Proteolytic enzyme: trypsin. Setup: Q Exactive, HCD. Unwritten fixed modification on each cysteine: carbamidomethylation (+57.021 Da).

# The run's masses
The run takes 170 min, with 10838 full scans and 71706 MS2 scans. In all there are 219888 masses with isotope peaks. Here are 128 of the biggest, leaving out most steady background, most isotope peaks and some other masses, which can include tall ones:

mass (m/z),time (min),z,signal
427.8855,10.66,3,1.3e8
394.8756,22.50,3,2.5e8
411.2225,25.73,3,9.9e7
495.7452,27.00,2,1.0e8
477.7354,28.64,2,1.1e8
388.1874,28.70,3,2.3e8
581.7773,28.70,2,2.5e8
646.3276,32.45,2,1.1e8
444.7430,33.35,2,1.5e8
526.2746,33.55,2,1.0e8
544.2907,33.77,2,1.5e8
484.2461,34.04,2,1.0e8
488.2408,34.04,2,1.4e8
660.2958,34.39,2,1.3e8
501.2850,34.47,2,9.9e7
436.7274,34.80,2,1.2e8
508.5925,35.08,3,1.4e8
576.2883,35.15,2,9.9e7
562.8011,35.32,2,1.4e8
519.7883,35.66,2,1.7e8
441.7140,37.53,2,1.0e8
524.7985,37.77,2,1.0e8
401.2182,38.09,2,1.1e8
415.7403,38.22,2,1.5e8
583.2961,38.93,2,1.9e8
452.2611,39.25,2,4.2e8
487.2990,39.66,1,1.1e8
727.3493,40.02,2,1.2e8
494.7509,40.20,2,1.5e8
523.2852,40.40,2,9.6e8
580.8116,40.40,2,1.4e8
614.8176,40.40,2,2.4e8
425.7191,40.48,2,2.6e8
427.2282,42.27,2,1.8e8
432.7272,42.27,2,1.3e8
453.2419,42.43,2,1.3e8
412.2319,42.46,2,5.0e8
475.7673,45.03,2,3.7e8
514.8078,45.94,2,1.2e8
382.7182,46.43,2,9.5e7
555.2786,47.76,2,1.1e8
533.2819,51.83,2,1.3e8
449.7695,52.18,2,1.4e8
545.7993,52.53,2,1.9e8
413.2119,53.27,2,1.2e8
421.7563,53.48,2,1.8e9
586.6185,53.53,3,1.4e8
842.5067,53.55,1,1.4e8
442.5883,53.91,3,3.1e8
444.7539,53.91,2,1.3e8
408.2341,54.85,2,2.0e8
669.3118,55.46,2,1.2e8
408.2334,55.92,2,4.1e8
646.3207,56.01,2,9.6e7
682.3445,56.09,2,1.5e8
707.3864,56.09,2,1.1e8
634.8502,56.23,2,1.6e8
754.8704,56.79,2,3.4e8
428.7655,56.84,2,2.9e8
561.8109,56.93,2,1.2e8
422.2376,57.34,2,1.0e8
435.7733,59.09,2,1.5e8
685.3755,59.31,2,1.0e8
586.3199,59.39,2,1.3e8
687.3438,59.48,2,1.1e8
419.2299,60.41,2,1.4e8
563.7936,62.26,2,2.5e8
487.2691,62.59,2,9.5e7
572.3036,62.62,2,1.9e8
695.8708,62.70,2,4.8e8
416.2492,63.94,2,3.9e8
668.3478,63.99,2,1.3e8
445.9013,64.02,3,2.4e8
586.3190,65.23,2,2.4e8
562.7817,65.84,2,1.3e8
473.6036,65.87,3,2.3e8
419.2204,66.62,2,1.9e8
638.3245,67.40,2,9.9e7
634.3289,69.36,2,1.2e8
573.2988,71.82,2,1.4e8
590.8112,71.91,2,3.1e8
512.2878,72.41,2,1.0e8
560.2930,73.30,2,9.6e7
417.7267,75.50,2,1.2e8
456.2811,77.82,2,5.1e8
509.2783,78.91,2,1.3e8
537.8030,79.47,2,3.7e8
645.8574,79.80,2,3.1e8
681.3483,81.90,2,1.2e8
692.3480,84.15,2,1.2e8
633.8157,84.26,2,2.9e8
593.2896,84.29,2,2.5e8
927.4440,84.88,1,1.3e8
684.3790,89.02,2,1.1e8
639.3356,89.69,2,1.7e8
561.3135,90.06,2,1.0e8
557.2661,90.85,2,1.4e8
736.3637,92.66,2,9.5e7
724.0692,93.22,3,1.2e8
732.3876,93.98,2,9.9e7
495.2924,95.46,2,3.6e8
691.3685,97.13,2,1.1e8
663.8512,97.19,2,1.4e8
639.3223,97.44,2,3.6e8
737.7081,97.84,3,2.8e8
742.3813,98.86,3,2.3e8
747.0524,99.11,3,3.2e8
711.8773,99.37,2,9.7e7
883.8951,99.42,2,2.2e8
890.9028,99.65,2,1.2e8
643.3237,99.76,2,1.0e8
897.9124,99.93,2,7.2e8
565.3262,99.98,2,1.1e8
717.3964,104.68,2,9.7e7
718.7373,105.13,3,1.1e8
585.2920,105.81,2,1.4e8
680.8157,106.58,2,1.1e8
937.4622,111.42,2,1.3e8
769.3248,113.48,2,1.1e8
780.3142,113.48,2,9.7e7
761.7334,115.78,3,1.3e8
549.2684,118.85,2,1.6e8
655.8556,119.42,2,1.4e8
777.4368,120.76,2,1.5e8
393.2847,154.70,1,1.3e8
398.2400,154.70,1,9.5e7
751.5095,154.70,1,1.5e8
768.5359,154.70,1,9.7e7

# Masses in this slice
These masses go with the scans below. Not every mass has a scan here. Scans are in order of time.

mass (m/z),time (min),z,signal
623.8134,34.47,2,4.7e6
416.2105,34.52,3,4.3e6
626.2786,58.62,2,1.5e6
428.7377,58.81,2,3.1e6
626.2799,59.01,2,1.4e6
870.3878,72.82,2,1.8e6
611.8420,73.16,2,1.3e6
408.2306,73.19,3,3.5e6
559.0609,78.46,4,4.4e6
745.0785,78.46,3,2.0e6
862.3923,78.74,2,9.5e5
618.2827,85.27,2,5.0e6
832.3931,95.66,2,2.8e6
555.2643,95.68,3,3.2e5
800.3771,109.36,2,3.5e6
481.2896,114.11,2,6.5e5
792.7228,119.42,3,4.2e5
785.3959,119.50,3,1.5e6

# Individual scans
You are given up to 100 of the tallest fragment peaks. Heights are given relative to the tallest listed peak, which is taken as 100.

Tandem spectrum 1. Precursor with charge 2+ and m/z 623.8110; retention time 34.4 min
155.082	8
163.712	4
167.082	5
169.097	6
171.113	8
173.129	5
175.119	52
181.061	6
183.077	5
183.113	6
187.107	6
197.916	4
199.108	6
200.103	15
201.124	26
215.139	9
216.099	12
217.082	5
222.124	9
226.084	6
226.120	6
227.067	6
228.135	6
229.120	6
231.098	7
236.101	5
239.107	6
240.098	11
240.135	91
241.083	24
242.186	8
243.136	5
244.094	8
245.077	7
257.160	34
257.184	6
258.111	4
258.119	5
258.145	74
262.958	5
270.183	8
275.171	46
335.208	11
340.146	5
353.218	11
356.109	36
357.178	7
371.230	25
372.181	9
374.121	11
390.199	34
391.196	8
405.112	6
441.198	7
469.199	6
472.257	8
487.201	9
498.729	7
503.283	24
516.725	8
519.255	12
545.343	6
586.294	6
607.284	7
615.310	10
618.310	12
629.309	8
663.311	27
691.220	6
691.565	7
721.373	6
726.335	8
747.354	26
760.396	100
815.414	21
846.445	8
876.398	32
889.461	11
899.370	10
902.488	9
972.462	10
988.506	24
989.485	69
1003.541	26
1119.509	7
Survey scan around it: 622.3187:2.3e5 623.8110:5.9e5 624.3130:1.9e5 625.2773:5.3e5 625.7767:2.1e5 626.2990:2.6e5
Hits:
1. EKLEEDIDQK, probability 0.99
Fragment assignments: [(240.135, "b2-H2O"), (257.160, "y2-H2O"), (258.145, "b2"), (275.171, "y2"), (353.218, "b3-H2O"), (356.109, "int. EED-H2O"), (357.178, "int. IDQ"), (371.230, "b3"), (374.121, "int. EED"), (390.199, "y3"), (487.201, "int. LEED"), (503.283, "y4"), (618.310, "y5"), (629.309, "b5"), (726.335, "b6-H2O"), (747.354, "y6"), (876.398, "y7"), (972.462, "b8"), (989.485, "y8")]

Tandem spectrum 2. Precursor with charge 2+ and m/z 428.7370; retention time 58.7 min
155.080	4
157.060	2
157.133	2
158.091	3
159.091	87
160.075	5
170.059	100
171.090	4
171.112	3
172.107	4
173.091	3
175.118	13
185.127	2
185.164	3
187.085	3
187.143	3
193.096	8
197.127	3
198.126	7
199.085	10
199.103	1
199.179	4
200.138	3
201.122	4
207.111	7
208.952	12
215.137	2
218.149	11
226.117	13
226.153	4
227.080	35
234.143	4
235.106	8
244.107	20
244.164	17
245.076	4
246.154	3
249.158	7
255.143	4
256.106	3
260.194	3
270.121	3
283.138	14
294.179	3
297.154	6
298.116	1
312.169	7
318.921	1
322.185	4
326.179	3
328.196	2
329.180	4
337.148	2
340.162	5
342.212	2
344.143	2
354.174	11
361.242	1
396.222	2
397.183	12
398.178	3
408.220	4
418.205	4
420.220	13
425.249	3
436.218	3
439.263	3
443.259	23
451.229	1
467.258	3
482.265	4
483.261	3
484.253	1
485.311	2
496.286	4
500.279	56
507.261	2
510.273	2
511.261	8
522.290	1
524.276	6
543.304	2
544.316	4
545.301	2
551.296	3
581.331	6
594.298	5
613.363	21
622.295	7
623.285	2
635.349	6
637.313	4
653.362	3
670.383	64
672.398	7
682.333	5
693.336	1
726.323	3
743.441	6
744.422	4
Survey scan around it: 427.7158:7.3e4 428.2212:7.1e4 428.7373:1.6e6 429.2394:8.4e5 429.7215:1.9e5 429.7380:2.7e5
Hits:
1. WGLGPQAK, probability 0.99
Fragment assignments: [(159.091, "immonium W"), (200.138, "y2-H2O"), (201.122, "y2-NH3"), (218.149, "y2"), (244.107, "b2"), (283.138, "int. GPQ"), (297.154, "int. PQA"), (328.196, "y3-H2O"), (329.180, "y3-NH3"), (354.174, "int. GPQA"), (396.222, "int. LGPQ"), (420.220, "precursor-NH3^2"), (425.249, "y4-H2O"), (443.259, "y4"), (500.279, "y5"), (511.261, "b5"), (613.363, "y6"), (622.295, "b6-NH3"), (653.362, "y7-NH3"), (670.383, "y7"), (693.336, "b7-NH3")]

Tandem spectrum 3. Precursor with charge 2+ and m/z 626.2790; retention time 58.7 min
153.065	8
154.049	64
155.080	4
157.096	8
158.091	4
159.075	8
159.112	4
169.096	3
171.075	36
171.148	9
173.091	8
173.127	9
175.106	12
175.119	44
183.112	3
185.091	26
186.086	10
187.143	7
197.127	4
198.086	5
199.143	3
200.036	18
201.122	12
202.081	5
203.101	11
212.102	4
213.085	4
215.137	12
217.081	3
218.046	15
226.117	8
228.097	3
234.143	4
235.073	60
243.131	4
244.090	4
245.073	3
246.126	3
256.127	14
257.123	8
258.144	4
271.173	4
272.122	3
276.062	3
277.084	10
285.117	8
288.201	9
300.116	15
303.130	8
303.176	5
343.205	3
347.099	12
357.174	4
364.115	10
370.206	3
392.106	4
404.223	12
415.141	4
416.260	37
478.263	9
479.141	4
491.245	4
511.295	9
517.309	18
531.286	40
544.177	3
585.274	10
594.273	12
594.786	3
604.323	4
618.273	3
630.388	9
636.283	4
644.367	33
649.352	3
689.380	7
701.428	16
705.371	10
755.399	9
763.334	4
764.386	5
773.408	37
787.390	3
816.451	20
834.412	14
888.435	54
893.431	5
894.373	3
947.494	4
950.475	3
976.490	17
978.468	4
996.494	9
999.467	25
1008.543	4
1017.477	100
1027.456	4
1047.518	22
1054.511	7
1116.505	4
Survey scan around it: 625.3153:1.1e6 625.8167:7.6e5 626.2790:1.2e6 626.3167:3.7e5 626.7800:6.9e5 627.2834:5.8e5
Hits:
1. SM[Oxidation]EDEIDQLR, probability 0.99
Fragment assignments: [(158.091, "y1-NH3"), (171.075, "b2-CH4SO"), (175.119, "y1"), (235.073, "b2"), (271.173, "y2-NH3"), (288.201, "y2"), (300.116, "b3-CH4SO"), (357.174, "int. IDQ"), (364.115, "b3"), (392.106, "int. M[Oxidation]ED"), (415.141, "b4-CH4SO"), (416.260, "y3"), (479.141, "b4"), (531.286, "y4"), (594.273, "precursor-CH4SO^2"), (644.367, "y5"), (755.399, "y6-H2O"), (773.408, "y6"), (888.435, "y7"), (999.467, "y8-H2O"), (1017.477, "y8")]

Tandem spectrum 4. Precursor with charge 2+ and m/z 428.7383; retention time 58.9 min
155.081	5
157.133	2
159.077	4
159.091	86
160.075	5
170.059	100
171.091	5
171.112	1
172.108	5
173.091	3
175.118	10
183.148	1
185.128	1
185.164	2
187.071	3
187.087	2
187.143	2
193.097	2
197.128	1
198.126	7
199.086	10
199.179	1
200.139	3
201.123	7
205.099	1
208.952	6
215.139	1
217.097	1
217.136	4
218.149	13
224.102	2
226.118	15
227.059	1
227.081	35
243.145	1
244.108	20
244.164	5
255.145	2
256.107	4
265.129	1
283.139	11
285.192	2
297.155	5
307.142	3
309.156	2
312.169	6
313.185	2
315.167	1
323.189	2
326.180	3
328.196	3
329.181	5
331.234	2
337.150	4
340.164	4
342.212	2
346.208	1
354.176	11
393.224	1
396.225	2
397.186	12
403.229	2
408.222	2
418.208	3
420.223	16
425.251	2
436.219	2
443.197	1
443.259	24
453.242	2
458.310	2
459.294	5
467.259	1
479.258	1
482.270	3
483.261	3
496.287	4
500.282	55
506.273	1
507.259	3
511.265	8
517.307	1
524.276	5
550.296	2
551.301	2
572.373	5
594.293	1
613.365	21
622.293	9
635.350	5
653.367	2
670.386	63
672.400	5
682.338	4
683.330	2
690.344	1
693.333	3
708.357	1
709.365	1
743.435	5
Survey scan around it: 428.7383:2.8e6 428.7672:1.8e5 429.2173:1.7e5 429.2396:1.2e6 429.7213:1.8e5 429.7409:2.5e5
Same precursor as scan 2 and at about the same time. The peaks in common include scan 2's b2, b5, y2, y4, y5, y6 and y7.
Hits:
1. WGLGPQAK, probability 0.99
Fragment assignments: [(155.081, "int. GP"), (159.091, "immonium W"), (171.112, "int. GL"), (200.139, "y2-H2O"), (201.123, "y2-NH3"), (218.149, "y2"), (226.118, "int. PQ"), (244.108, "b2"), (283.139, "int. GPQ"), (297.155, "int. PQA"), (328.196, "y3-H2O"), (329.181, "y3-NH3"), (346.208, "y3"), (354.176, "int. GPQA"), (396.225, "int. LGPQ"), (420.223, "precursor-NH3^2"), (425.251, "y4-H2O"), (443.259, "y4"), (500.282, "y5"), (511.265, "b5"), (613.365, "y6"), (622.293, "b6-NH3"), (670.386, "y7"), (693.333, "b7-NH3")]

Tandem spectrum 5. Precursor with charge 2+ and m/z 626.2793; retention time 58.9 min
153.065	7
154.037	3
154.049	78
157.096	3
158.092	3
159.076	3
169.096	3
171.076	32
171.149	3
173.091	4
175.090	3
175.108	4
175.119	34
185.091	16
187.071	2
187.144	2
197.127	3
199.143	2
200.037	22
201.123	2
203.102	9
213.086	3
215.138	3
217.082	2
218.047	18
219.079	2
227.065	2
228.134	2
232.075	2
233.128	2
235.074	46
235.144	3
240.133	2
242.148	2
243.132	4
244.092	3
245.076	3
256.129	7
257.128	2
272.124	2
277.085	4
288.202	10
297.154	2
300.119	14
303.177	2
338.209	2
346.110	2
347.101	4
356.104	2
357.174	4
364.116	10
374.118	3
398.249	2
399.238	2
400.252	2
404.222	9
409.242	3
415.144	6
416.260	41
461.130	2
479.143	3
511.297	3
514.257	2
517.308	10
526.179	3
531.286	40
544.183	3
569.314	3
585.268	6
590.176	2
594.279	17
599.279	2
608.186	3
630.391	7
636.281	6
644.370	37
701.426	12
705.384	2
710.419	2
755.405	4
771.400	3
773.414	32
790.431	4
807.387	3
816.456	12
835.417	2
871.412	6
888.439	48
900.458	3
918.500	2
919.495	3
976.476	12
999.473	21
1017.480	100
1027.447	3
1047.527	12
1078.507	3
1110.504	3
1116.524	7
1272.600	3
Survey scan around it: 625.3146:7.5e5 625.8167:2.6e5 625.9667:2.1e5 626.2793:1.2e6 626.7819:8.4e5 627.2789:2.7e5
Same precursor as scan 3 and at about the same time. Recurring here: scan 3's y1, y2, y3, y4, y5, y6, y7 and y8.
Hits:
1. SM[Oxidation]EDEIDQLR, probability 0.99
Fragment assignments: [(158.092, "y1-NH3"), (171.076, "b2-CH4SO"), (175.119, "y1"), (215.138, "int. EI-CO"), (217.082, "int. ED-CO"), (227.065, "int. ED-H2O"), (235.074, "b2"), (242.148, "int. QL"), (243.132, "int. EI"), (244.092, "int. DQ"), (245.076, "int. ED"), (277.085, "int. M[Oxidation]E"), (288.202, "y2"), (300.119, "b3-CH4SO"), (346.110, "b3-H2O"), (357.174, "int. IDQ"), (364.116, "b3"), (374.118, "int. EDE"), (398.249, "y3-H2O"), (399.238, "y3-NH3"), (415.144, "b4-CH4SO"), (416.260, "y3"), (461.130, "b4-H2O"), (479.143, "b4"), (514.257, "y4-NH3"), (531.286, "y4"), (544.183, "b5-CH4SO"), (590.176, "b5-H2O"), (594.279, "precursor-CH4SO^2"), (608.186, "b5"), (644.370, "y5"), (755.405, "y6-H2O"), (773.414, "y6"), (871.412, "y7-NH3"), (888.439, "y7"), (999.473, "y8-H2O"), (1017.480, "y8")]

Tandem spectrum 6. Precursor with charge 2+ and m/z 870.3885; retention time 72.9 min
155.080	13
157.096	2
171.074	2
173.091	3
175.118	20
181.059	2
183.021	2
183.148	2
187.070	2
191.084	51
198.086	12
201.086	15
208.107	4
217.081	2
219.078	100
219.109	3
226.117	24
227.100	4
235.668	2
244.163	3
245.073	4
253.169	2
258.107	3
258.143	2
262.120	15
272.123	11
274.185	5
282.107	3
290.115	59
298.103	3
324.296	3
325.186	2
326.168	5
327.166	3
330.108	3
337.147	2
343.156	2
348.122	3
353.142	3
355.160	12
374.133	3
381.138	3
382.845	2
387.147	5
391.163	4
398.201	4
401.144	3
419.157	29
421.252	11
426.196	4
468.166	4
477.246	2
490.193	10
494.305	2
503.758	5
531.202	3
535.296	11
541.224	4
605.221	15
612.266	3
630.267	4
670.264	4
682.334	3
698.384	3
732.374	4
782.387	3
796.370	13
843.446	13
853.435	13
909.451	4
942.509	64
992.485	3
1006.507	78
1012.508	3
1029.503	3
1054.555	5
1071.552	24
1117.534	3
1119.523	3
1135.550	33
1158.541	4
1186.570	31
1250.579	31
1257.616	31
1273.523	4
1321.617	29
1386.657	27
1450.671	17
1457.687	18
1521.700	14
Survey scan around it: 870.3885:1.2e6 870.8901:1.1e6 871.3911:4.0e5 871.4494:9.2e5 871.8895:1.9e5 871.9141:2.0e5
Hits:
1. M[Oxidation]AAEADEPLEMN[Deamidated]FVR, probability 0.45
Fragment assignments: [(155.080, "b2-CH4SO"), (173.091, "int. AE-CO"), (175.118, "y1"), (187.070, "int. AD"), (191.084, "a2"), (201.086, "int. AE"), (219.078, "b2"), (226.117, "b3-CH4SO"), (262.120, "a3"), (272.123, "int. AAE"), (274.185, "y2"), (290.115, "b3"), (355.160, "b4-CH4SO"), (391.163, "a4"), (401.144, "b4-H2O"), (419.157, "b4"), (421.252, "y3"), (426.196, "b5-CH4SO"), (490.193, "b5"), (503.758, "y8^2"), (541.224, "b6-CH4SO"), (605.221, "b6"), (796.370, "y6"), (909.451, "y7"), (1006.507, "y8"), (1117.534, "y9-H2O"), (1135.550, "y9"), (1250.579, "y10"), (1321.617, "y11"), (1450.671, "y12"), (1521.700, "y13")]

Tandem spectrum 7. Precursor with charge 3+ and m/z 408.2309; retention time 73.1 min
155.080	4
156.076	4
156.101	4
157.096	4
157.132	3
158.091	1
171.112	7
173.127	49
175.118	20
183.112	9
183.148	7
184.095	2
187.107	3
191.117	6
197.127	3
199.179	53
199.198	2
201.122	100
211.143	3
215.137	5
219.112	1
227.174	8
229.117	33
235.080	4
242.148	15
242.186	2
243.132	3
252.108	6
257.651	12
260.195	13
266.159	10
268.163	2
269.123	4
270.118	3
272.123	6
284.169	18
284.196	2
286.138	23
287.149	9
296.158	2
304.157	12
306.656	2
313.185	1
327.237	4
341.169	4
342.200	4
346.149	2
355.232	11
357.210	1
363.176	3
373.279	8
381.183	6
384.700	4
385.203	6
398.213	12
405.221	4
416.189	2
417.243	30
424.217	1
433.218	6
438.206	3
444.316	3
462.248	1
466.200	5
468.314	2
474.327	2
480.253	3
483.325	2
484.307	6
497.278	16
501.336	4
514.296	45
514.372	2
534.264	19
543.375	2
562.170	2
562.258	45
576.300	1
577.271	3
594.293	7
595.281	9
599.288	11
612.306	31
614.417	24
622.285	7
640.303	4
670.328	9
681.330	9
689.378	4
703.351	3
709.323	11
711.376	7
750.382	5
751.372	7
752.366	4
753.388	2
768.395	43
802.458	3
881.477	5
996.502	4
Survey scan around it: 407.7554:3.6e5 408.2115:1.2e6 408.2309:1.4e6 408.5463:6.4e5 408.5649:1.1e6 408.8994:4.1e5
Hits:
1. LIDLGVDVNHK, probability 0.99
Fragment assignments: [(199.179, "a2"), (227.174, "b2"), (266.159, "y2-H2O"), (272.123, "int. GVD"), (284.169, "y2"), (286.138, "int. DLG"), (306.656, "y5^2"), (342.200, "b3"), (381.183, "y3-NH3"), (384.700, "y7^2"), (385.203, "int. DLGV"), (398.213, "y3"), (466.200, "int. DVNH"), (480.253, "y4-NH3"), (497.278, "y4"), (594.293, "y5-H2O"), (595.281, "y5-NH3"), (612.306, "y5"), (711.376, "y6"), (750.382, "y7-H2O"), (751.372, "y7-NH3"), (768.395, "y7"), (881.477, "y8"), (996.502, "y9")]

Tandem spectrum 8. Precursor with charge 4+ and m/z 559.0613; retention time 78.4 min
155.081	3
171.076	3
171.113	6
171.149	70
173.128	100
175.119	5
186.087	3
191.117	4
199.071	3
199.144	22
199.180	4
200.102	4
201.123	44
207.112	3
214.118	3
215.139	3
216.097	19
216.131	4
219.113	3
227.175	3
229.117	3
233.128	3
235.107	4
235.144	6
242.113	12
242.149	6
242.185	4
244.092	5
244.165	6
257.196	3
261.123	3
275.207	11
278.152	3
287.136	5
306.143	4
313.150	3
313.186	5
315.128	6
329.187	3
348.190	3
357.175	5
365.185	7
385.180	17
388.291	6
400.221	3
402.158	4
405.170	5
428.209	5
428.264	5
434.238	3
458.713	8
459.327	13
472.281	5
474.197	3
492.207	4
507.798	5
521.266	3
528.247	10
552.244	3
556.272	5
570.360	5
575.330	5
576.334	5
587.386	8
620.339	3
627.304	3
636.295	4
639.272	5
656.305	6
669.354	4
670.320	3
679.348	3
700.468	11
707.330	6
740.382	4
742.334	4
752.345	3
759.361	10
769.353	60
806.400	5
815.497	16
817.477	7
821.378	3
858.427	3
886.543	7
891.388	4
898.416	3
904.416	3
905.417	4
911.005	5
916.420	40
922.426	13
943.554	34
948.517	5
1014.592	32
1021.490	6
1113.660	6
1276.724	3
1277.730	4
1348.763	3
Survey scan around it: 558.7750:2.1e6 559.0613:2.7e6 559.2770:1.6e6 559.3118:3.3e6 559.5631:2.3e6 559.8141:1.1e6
Hits:
1. VVTNADSKAAYVAGADLQALKK, probability 0.99
Fragment assignments: [(171.149, "a2"), (199.144, "b2"), (200.102, "int. AGA"), (244.092, "int. GAD"), (257.196, "y2-H2O"), (275.207, "y2"), (287.136, "int. TNA"), (306.143, "int. AAY"), (313.186, "int. LQA"), (315.128, "int. AGAD"), (357.175, "int. DLQ"), (388.291, "y3"), (402.158, "int. TNAD"), (434.238, "int. KAAY"), (459.327, "y4"), (472.281, "y9^2"), (507.798, "y10^2"), (570.360, "y5-NH3"), (587.386, "y5"), (700.468, "y6"), (815.497, "y7"), (943.554, "y9"), (1014.592, "y10"), (1113.660, "y11"), (1276.724, "y12"), (1277.730, "y12 13C")]

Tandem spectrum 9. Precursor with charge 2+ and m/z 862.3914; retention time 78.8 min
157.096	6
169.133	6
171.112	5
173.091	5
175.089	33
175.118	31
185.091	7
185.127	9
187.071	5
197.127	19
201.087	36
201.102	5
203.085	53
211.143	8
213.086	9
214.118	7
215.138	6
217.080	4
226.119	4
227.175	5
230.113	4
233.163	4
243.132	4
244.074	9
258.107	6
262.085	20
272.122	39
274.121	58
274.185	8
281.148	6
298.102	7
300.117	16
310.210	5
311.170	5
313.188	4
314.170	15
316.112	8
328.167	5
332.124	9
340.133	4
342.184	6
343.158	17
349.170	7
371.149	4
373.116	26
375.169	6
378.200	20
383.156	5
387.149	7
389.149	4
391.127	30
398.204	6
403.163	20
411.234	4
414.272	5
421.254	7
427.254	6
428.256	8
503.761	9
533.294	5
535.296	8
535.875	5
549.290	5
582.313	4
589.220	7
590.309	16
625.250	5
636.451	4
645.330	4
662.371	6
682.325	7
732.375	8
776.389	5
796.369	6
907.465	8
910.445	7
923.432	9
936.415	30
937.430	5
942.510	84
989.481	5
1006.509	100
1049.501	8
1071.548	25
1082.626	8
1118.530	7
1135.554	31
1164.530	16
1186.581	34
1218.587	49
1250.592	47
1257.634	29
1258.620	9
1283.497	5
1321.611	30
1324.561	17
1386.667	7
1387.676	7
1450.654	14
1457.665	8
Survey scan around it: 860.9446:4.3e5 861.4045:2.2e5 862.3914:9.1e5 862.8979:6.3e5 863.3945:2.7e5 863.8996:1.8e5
Hits:
1. MAAEADEPLEMN[Deamidated]FVR, probability 0.55
Fragment assignments: [(175.089, "a2"), (175.118, "y1"), (203.085, "b2"), (272.122, "int. AAE"), (274.121, "b3"), (274.185, "y2"), (298.102, "int. EAD-H2O"), (316.112, "int. EAD"), (343.158, "int. AAEA"), (375.169, "a4"), (387.149, "int. AEAD"), (403.163, "b4"), (421.254, "y3"), (503.761, "y8^2"), (589.220, "b6"), (796.369, "y6"), (989.481, "y8-NH3"), (1006.509, "y8"), (1118.530, "y9-NH3"), (1135.554, "y9"), (1250.592, "y10"), (1321.611, "y11"), (1450.654, "y12")]

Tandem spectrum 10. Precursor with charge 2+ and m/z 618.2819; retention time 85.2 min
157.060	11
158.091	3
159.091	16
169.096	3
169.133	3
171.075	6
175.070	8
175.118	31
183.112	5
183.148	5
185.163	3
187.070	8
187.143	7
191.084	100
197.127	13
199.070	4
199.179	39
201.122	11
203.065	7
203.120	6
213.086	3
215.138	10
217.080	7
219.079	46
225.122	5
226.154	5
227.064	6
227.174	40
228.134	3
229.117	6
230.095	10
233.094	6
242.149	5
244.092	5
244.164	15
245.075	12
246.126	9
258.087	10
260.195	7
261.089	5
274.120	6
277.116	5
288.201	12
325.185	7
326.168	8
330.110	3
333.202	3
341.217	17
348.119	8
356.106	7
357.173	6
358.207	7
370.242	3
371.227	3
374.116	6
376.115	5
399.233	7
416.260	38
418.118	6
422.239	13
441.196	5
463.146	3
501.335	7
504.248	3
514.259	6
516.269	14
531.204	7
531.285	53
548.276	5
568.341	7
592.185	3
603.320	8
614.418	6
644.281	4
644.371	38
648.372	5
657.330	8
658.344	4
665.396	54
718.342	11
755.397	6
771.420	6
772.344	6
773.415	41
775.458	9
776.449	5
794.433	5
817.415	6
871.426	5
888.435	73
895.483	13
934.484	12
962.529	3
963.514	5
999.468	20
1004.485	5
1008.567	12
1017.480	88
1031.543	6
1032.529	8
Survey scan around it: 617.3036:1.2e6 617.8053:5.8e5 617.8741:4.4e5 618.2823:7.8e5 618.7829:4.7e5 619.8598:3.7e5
Against scan 3, the neutral mass is about 15.99 Da lighter. Recurring here: that scan's y1, y2, y3, y4, y5, y6, y7 and y8. Shifted by that mass: that scan's b2 to 219.079, b3 to 348.119, b4 to 463.146.
Hits:
1. SMEDEIDQLR, probability 0.99
Fragment assignments: [(158.091, "y1-NH3"), (175.118, "y1"), (191.084, "a2"), (201.122, "int. ID-CO"), (217.080, "int. ED-CO"), (219.079, "b2"), (227.064, "int. ED-H2O"), (229.117, "int. ID"), (233.094, "int. ME-CO"), (242.149, "int. QL"), (244.092, "int. DQ"), (245.075, "int. ED"), (261.089, "int. ME"), (288.201, "y2"), (330.110, "b3-H2O"), (348.119, "b3"), (356.106, "int. EDE-H2O"), (357.173, "int. IDQ"), (374.116, "int. EDE"), (376.115, "int. MED"), (399.233, "y3-NH3"), (416.260, "y3"), (463.146, "b4"), (514.259, "y4-NH3"), (531.285, "y4"), (592.185, "b5"), (644.371, "y5"), (755.397, "y6-H2O"), (773.415, "y6"), (888.435, "y7"), (999.468, "y8-H2O"), (1017.480, "y8")]

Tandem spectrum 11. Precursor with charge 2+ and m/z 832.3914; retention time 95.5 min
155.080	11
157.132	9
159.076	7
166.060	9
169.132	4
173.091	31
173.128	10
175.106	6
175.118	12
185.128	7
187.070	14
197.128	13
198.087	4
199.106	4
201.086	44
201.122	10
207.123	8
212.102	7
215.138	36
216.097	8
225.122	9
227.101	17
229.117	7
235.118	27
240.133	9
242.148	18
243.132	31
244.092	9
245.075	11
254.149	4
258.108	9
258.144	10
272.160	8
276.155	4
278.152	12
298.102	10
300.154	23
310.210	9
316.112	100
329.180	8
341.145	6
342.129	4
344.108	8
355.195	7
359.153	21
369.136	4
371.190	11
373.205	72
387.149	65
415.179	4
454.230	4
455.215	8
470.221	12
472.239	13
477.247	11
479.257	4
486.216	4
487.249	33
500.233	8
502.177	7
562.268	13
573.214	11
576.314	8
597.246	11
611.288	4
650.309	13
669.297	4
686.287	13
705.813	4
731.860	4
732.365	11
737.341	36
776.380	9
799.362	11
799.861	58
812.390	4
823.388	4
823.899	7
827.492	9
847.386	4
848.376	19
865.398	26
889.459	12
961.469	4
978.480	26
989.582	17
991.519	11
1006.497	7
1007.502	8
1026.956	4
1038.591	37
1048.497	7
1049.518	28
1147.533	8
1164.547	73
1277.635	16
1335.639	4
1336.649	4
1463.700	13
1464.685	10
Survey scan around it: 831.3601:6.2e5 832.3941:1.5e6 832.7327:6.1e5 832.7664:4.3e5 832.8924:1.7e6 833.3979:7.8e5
Hits:
1. AEDAIDALQSYNPEK, probability 0.99
Fragment assignments: [(157.132, "int. AI-CO"), (159.076, "int. DA-CO"), (173.091, "a2"), (185.128, "int. AI"), (187.070, "int. DA"), (198.087, "int. QS-H2O"), (199.106, "int. PE-CO"), (201.086, "b2"), (201.122, "int. ID-CO"), (212.102, "int. NP"), (216.097, "int. QS"), (227.101, "int. PE"), (229.117, "int. ID"), (242.148, "int. LQ"), (245.075, "int. ED"), (258.144, "y2-H2O"), (276.155, "y2"), (298.102, "b3-H2O"), (300.154, "int. DAI"), (316.112, "b3"), (329.180, "int. LQS"), (341.145, "int. NPE"), (355.195, "y3-H2O"), (359.153, "a4"), (369.136, "b4-H2O"), (371.190, "int. AIDA"), (373.205, "y3"), (387.149, "b4"), (415.179, "int. DAID"), (470.221, "y4-NH3"), (472.239, "a5"), (487.249, "y4"), (500.233, "b5"), (597.246, "b6-H2O"), (650.309, "y5"), (686.287, "b7"), (737.341, "y6"), (823.388, "precursor-H2O^2"), (847.386, "y7-H2O"), (848.376, "y7-NH3"), (865.398, "y7"), (961.469, "y8-NH3"), (978.480, "y8"), (1049.518, "y9"), (1147.533, "y10-NH3"), (1164.547, "y10"), (1277.635, "y11"), (1463.700, "y13")]

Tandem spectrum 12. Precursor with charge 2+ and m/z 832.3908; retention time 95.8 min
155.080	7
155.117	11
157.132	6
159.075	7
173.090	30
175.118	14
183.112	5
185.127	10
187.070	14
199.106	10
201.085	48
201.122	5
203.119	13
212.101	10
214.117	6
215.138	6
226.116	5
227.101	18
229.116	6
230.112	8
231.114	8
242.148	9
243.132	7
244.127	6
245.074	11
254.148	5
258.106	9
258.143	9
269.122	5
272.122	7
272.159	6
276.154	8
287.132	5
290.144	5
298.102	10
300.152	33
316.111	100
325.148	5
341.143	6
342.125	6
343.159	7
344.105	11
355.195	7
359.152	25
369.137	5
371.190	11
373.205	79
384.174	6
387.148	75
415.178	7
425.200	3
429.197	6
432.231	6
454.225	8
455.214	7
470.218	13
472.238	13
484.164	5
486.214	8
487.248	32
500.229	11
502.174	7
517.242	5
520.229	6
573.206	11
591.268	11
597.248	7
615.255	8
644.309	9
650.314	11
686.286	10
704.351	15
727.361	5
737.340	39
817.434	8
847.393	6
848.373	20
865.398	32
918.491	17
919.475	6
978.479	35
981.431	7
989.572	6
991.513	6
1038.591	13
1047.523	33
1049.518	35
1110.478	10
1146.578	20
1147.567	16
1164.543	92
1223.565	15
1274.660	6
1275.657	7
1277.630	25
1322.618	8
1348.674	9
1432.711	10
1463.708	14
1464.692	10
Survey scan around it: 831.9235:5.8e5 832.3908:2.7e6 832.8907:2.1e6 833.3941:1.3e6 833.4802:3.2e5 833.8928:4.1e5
The same precursor as scan 11 and at about the same time. Shared peaks include that scan's y4, y5, y6, y7, y8, y9, y10 and y11.
Hits:
1. AEDAIDALQSYNPEK, probability 0.99
Fragment assignments: [(157.132, "int. AI-CO"), (159.075, "int. DA-CO"), (173.090, "a2"), (185.127, "int. AI"), (187.070, "int. DA"), (199.106, "int. PE-CO"), (201.085, "b2"), (201.122, "int. ID-CO"), (212.101, "int. NP"), (227.101, "int. PE"), (229.116, "int. ID"), (242.148, "int. LQ"), (245.074, "int. ED"), (258.143, "y2-H2O"), (276.154, "y2"), (298.102, "b3-H2O"), (300.152, "int. DAI"), (316.111, "b3"), (341.143, "int. NPE"), (355.195, "y3-H2O"), (359.152, "a4"), (369.137, "b4-H2O"), (371.190, "int. AIDA"), (373.205, "y3"), (387.148, "b4"), (415.178, "int. DAID"), (429.197, "int. EDAI"), (470.218, "y4-NH3"), (472.238, "a5"), (487.248, "y4"), (500.229, "b5"), (597.248, "b6-H2O"), (615.255, "b6"), (650.314, "y5"), (686.286, "b7"), (737.340, "y6"), (847.393, "y7-H2O"), (848.373, "y7-NH3"), (865.398, "y7"), (978.479, "y8"), (1049.518, "y9"), (1164.543, "y10"), (1277.630, "y11"), (1348.674, "y12")]

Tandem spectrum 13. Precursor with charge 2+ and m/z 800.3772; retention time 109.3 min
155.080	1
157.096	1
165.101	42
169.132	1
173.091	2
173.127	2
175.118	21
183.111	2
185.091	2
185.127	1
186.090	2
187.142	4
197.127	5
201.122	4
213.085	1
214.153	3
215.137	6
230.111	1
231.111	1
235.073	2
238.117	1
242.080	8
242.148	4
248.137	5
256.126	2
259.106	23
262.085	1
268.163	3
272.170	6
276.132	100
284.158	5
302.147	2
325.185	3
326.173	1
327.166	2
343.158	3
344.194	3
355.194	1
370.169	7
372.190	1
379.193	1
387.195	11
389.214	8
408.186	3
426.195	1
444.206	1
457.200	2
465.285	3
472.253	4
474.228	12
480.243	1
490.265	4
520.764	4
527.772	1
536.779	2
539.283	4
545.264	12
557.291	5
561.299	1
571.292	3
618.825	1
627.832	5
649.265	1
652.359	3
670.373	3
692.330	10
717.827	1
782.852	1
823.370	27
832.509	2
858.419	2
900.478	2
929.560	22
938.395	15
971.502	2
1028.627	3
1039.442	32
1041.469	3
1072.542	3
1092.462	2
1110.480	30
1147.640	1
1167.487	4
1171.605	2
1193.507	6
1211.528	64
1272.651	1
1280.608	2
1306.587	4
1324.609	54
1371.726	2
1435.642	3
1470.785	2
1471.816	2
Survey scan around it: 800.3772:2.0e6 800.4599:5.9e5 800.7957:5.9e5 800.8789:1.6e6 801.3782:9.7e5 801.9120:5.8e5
Hits:
1. FQLTATDMFAN[Deamidated]P[Oxidation]AR, probability 0.99
Fragment assignments: [(155.080, "int. TA-H2O"), (157.096, "int. P[Oxidation]A-CO"), (173.091, "int. TA"), (175.118, "y1"), (185.091, "int. P[Oxidation]A"), (187.142, "int. LT-CO"), (197.127, "int. LT-H2O"), (214.153, "int. QL-CO"), (215.137, "int. LT"), (242.148, "int. QL"), (248.137, "a2"), (259.106, "b2-NH3"), (276.132, "b2"), (372.190, "b3-NH3"), (389.214, "b3"), (457.200, "y4-NH3"), (472.253, "b4-H2O"), (474.228, "y4"), (490.265, "b4"), (545.264, "y5"), (561.299, "b5"), (692.330, "y6"), (717.827, "y13-H2O^2"), (823.370, "y7"), (938.395, "y8"), (1039.442, "y9"), (1092.462, "y10-H2O"), (1110.480, "y10"), (1193.507, "y11-H2O"), (1211.528, "y11"), (1306.587, "y12-H2O"), (1324.609, "y12"), (1435.642, "y13-NH3")]

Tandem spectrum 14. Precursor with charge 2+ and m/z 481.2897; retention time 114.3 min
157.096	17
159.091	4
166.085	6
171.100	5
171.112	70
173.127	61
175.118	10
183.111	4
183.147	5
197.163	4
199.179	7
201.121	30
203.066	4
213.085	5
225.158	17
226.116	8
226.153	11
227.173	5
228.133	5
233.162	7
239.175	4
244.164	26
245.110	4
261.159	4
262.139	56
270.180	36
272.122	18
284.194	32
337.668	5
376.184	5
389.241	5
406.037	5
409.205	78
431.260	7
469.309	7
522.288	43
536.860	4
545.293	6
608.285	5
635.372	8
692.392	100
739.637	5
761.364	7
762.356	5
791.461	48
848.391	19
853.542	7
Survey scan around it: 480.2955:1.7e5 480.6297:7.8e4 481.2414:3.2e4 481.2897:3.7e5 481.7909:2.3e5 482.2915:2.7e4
Hits:
1. GLVGIIFDK, probability 0.95
Fragment assignments: [(157.096, "int. VG"), (171.112, "b2"), (199.179, "int. II-CO"), (227.173, "int. II"), (233.162, "int. IF-CO"), (245.110, "y2-NH3"), (261.159, "int. IF"), (262.139, "y2"), (270.180, "b3"), (284.194, "int. GII"), (376.184, "int. IFD"), (409.205, "y3"), (431.260, "int. GIIF"), (522.288, "y4"), (635.372, "y5"), (692.392, "y6"), (791.461, "y7")]

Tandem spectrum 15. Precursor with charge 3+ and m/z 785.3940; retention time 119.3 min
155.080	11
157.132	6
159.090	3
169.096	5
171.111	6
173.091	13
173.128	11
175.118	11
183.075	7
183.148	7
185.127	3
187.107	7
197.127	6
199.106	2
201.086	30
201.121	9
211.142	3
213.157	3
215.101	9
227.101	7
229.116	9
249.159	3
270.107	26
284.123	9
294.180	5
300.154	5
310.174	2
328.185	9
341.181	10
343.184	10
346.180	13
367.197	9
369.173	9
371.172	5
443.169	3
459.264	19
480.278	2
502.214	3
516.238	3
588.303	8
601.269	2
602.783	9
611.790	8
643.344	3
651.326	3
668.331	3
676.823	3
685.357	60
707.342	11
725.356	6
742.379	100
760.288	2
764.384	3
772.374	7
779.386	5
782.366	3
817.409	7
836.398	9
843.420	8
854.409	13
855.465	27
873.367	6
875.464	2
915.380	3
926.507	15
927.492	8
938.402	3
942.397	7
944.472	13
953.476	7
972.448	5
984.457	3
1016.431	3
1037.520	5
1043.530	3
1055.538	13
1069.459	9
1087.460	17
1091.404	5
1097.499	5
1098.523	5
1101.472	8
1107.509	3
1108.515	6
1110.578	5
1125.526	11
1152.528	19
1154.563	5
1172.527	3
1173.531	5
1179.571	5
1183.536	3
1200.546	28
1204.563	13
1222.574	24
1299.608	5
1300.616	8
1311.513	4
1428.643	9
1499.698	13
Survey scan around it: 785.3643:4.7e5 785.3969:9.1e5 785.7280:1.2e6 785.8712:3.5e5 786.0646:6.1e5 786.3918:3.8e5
Hits:
1. VDLYDDGHTAIVEAIGPELGNR, probability 0.99
Fragment assignments: [(155.080, "int. GP"), (157.132, "int. AI-CO"), (171.111, "int. IG"), (173.091, "int. TA"), (175.118, "y1"), (183.075, "int. EA-H2O"), (185.127, "int. AI"), (187.107, "a2"), (199.106, "int. PE-CO"), (201.086, "int. EA"), (201.121, "int. DL-CO"), (213.157, "int. IV"), (215.101, "b2"), (227.101, "int. PE"), (229.116, "int. DL"), (284.123, "int. GPE"), (300.154, "int. VEA"), (310.174, "b3-H2O"), (328.185, "b3"), (343.184, "y6^2"), (346.180, "y3"), (459.264, "y4"), (588.303, "y5"), (668.331, "y6-NH3"), (685.357, "y6"), (725.356, "y7-NH3"), (742.379, "y7"), (779.386, "precursor-H2O^3"), (855.465, "y8"), (915.380, "b8"), (926.507, "y9"), (1016.431, "b9"), (1037.520, "y10-H2O"), (1055.538, "y10"), (1069.459, "b10-H2O"), (1087.460, "b10"), (1200.546, "b11"), (1299.608, "b12"), (1300.616, "b12 13C"), (1428.643, "b13"), (1499.698, "b14")]

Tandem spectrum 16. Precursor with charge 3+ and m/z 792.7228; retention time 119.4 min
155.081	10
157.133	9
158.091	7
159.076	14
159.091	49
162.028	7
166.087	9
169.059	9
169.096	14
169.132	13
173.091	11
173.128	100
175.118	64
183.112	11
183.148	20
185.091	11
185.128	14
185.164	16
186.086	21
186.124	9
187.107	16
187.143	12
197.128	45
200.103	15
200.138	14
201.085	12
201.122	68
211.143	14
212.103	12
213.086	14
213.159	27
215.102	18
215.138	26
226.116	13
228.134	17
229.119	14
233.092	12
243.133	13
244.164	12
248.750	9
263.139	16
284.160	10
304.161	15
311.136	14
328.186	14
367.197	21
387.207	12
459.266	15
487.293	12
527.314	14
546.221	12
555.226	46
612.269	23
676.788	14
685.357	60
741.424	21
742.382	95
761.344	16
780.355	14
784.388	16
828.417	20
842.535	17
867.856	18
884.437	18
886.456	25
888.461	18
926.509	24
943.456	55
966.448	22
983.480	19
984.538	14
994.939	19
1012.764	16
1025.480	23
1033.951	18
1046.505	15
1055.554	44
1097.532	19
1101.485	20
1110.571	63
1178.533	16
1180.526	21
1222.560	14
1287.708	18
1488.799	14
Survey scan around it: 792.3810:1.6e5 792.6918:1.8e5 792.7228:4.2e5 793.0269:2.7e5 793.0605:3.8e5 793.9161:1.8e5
Against scan 15, this peptide measures about 21.99 Da heavier. Shared peaks include that scan's b2, b3, y1, y4, y6, y7, y9 and y10.
Hits:
1. VDLYDDGHTAIVEAIGPELGNR with a sodium ion in place of a proton (+21.982 Da); the site is not settled, probability 0.90
Fragment assignments: [(158.091, "y1-NH3"), (175.118, "y1"), (187.107, "a2"), (215.102, "b2"), (328.186, "b3"), (459.266, "y4"), (546.221, "b10-H2O^2"), (555.226, "b10^2"), (685.357, "y6"), (742.382, "y7"), (761.344, "b14^2"), (926.509, "y9"), (943.456, "y18^2"), (1055.554, "y10")]

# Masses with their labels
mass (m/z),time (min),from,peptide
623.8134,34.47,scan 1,EKLEEDIDQK
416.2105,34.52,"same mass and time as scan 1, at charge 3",EKLEEDIDQK
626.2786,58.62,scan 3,SM[Oxidation]EDEIDQLR
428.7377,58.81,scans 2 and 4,WGLGPQAK
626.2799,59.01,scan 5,SM[Oxidation]EDEIDQLR
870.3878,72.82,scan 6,M[Oxidation]AAEADEPLEMN[Deamidated]FVR (only a guess)
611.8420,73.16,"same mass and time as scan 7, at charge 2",LIDLGVDVNHK
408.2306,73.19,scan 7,LIDLGVDVNHK
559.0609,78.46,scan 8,VVTNADSKAAYVAGADLQALKK
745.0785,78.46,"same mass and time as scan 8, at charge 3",VVTNADSKAAYVAGADLQALKK
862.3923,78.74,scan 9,MAAEADEPLEMN[Deamidated]FVR (uncertain)
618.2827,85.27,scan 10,SMEDEIDQLR
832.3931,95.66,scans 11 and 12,AEDAIDALQSYNPEK
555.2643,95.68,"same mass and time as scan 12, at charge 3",AEDAIDALQSYNPEK
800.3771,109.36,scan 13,FQLTATDMFAN[Deamidated]P[Oxidation]AR
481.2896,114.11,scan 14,GLVGIIFDK
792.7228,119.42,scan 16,"VDLYDDGHTAIVEAIGPELGNR, carrying a sodium ion in place of a proton (+21.982 Da) at an undetermined site"
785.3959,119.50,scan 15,VDLYDDGHTAIVEAIGPELGNR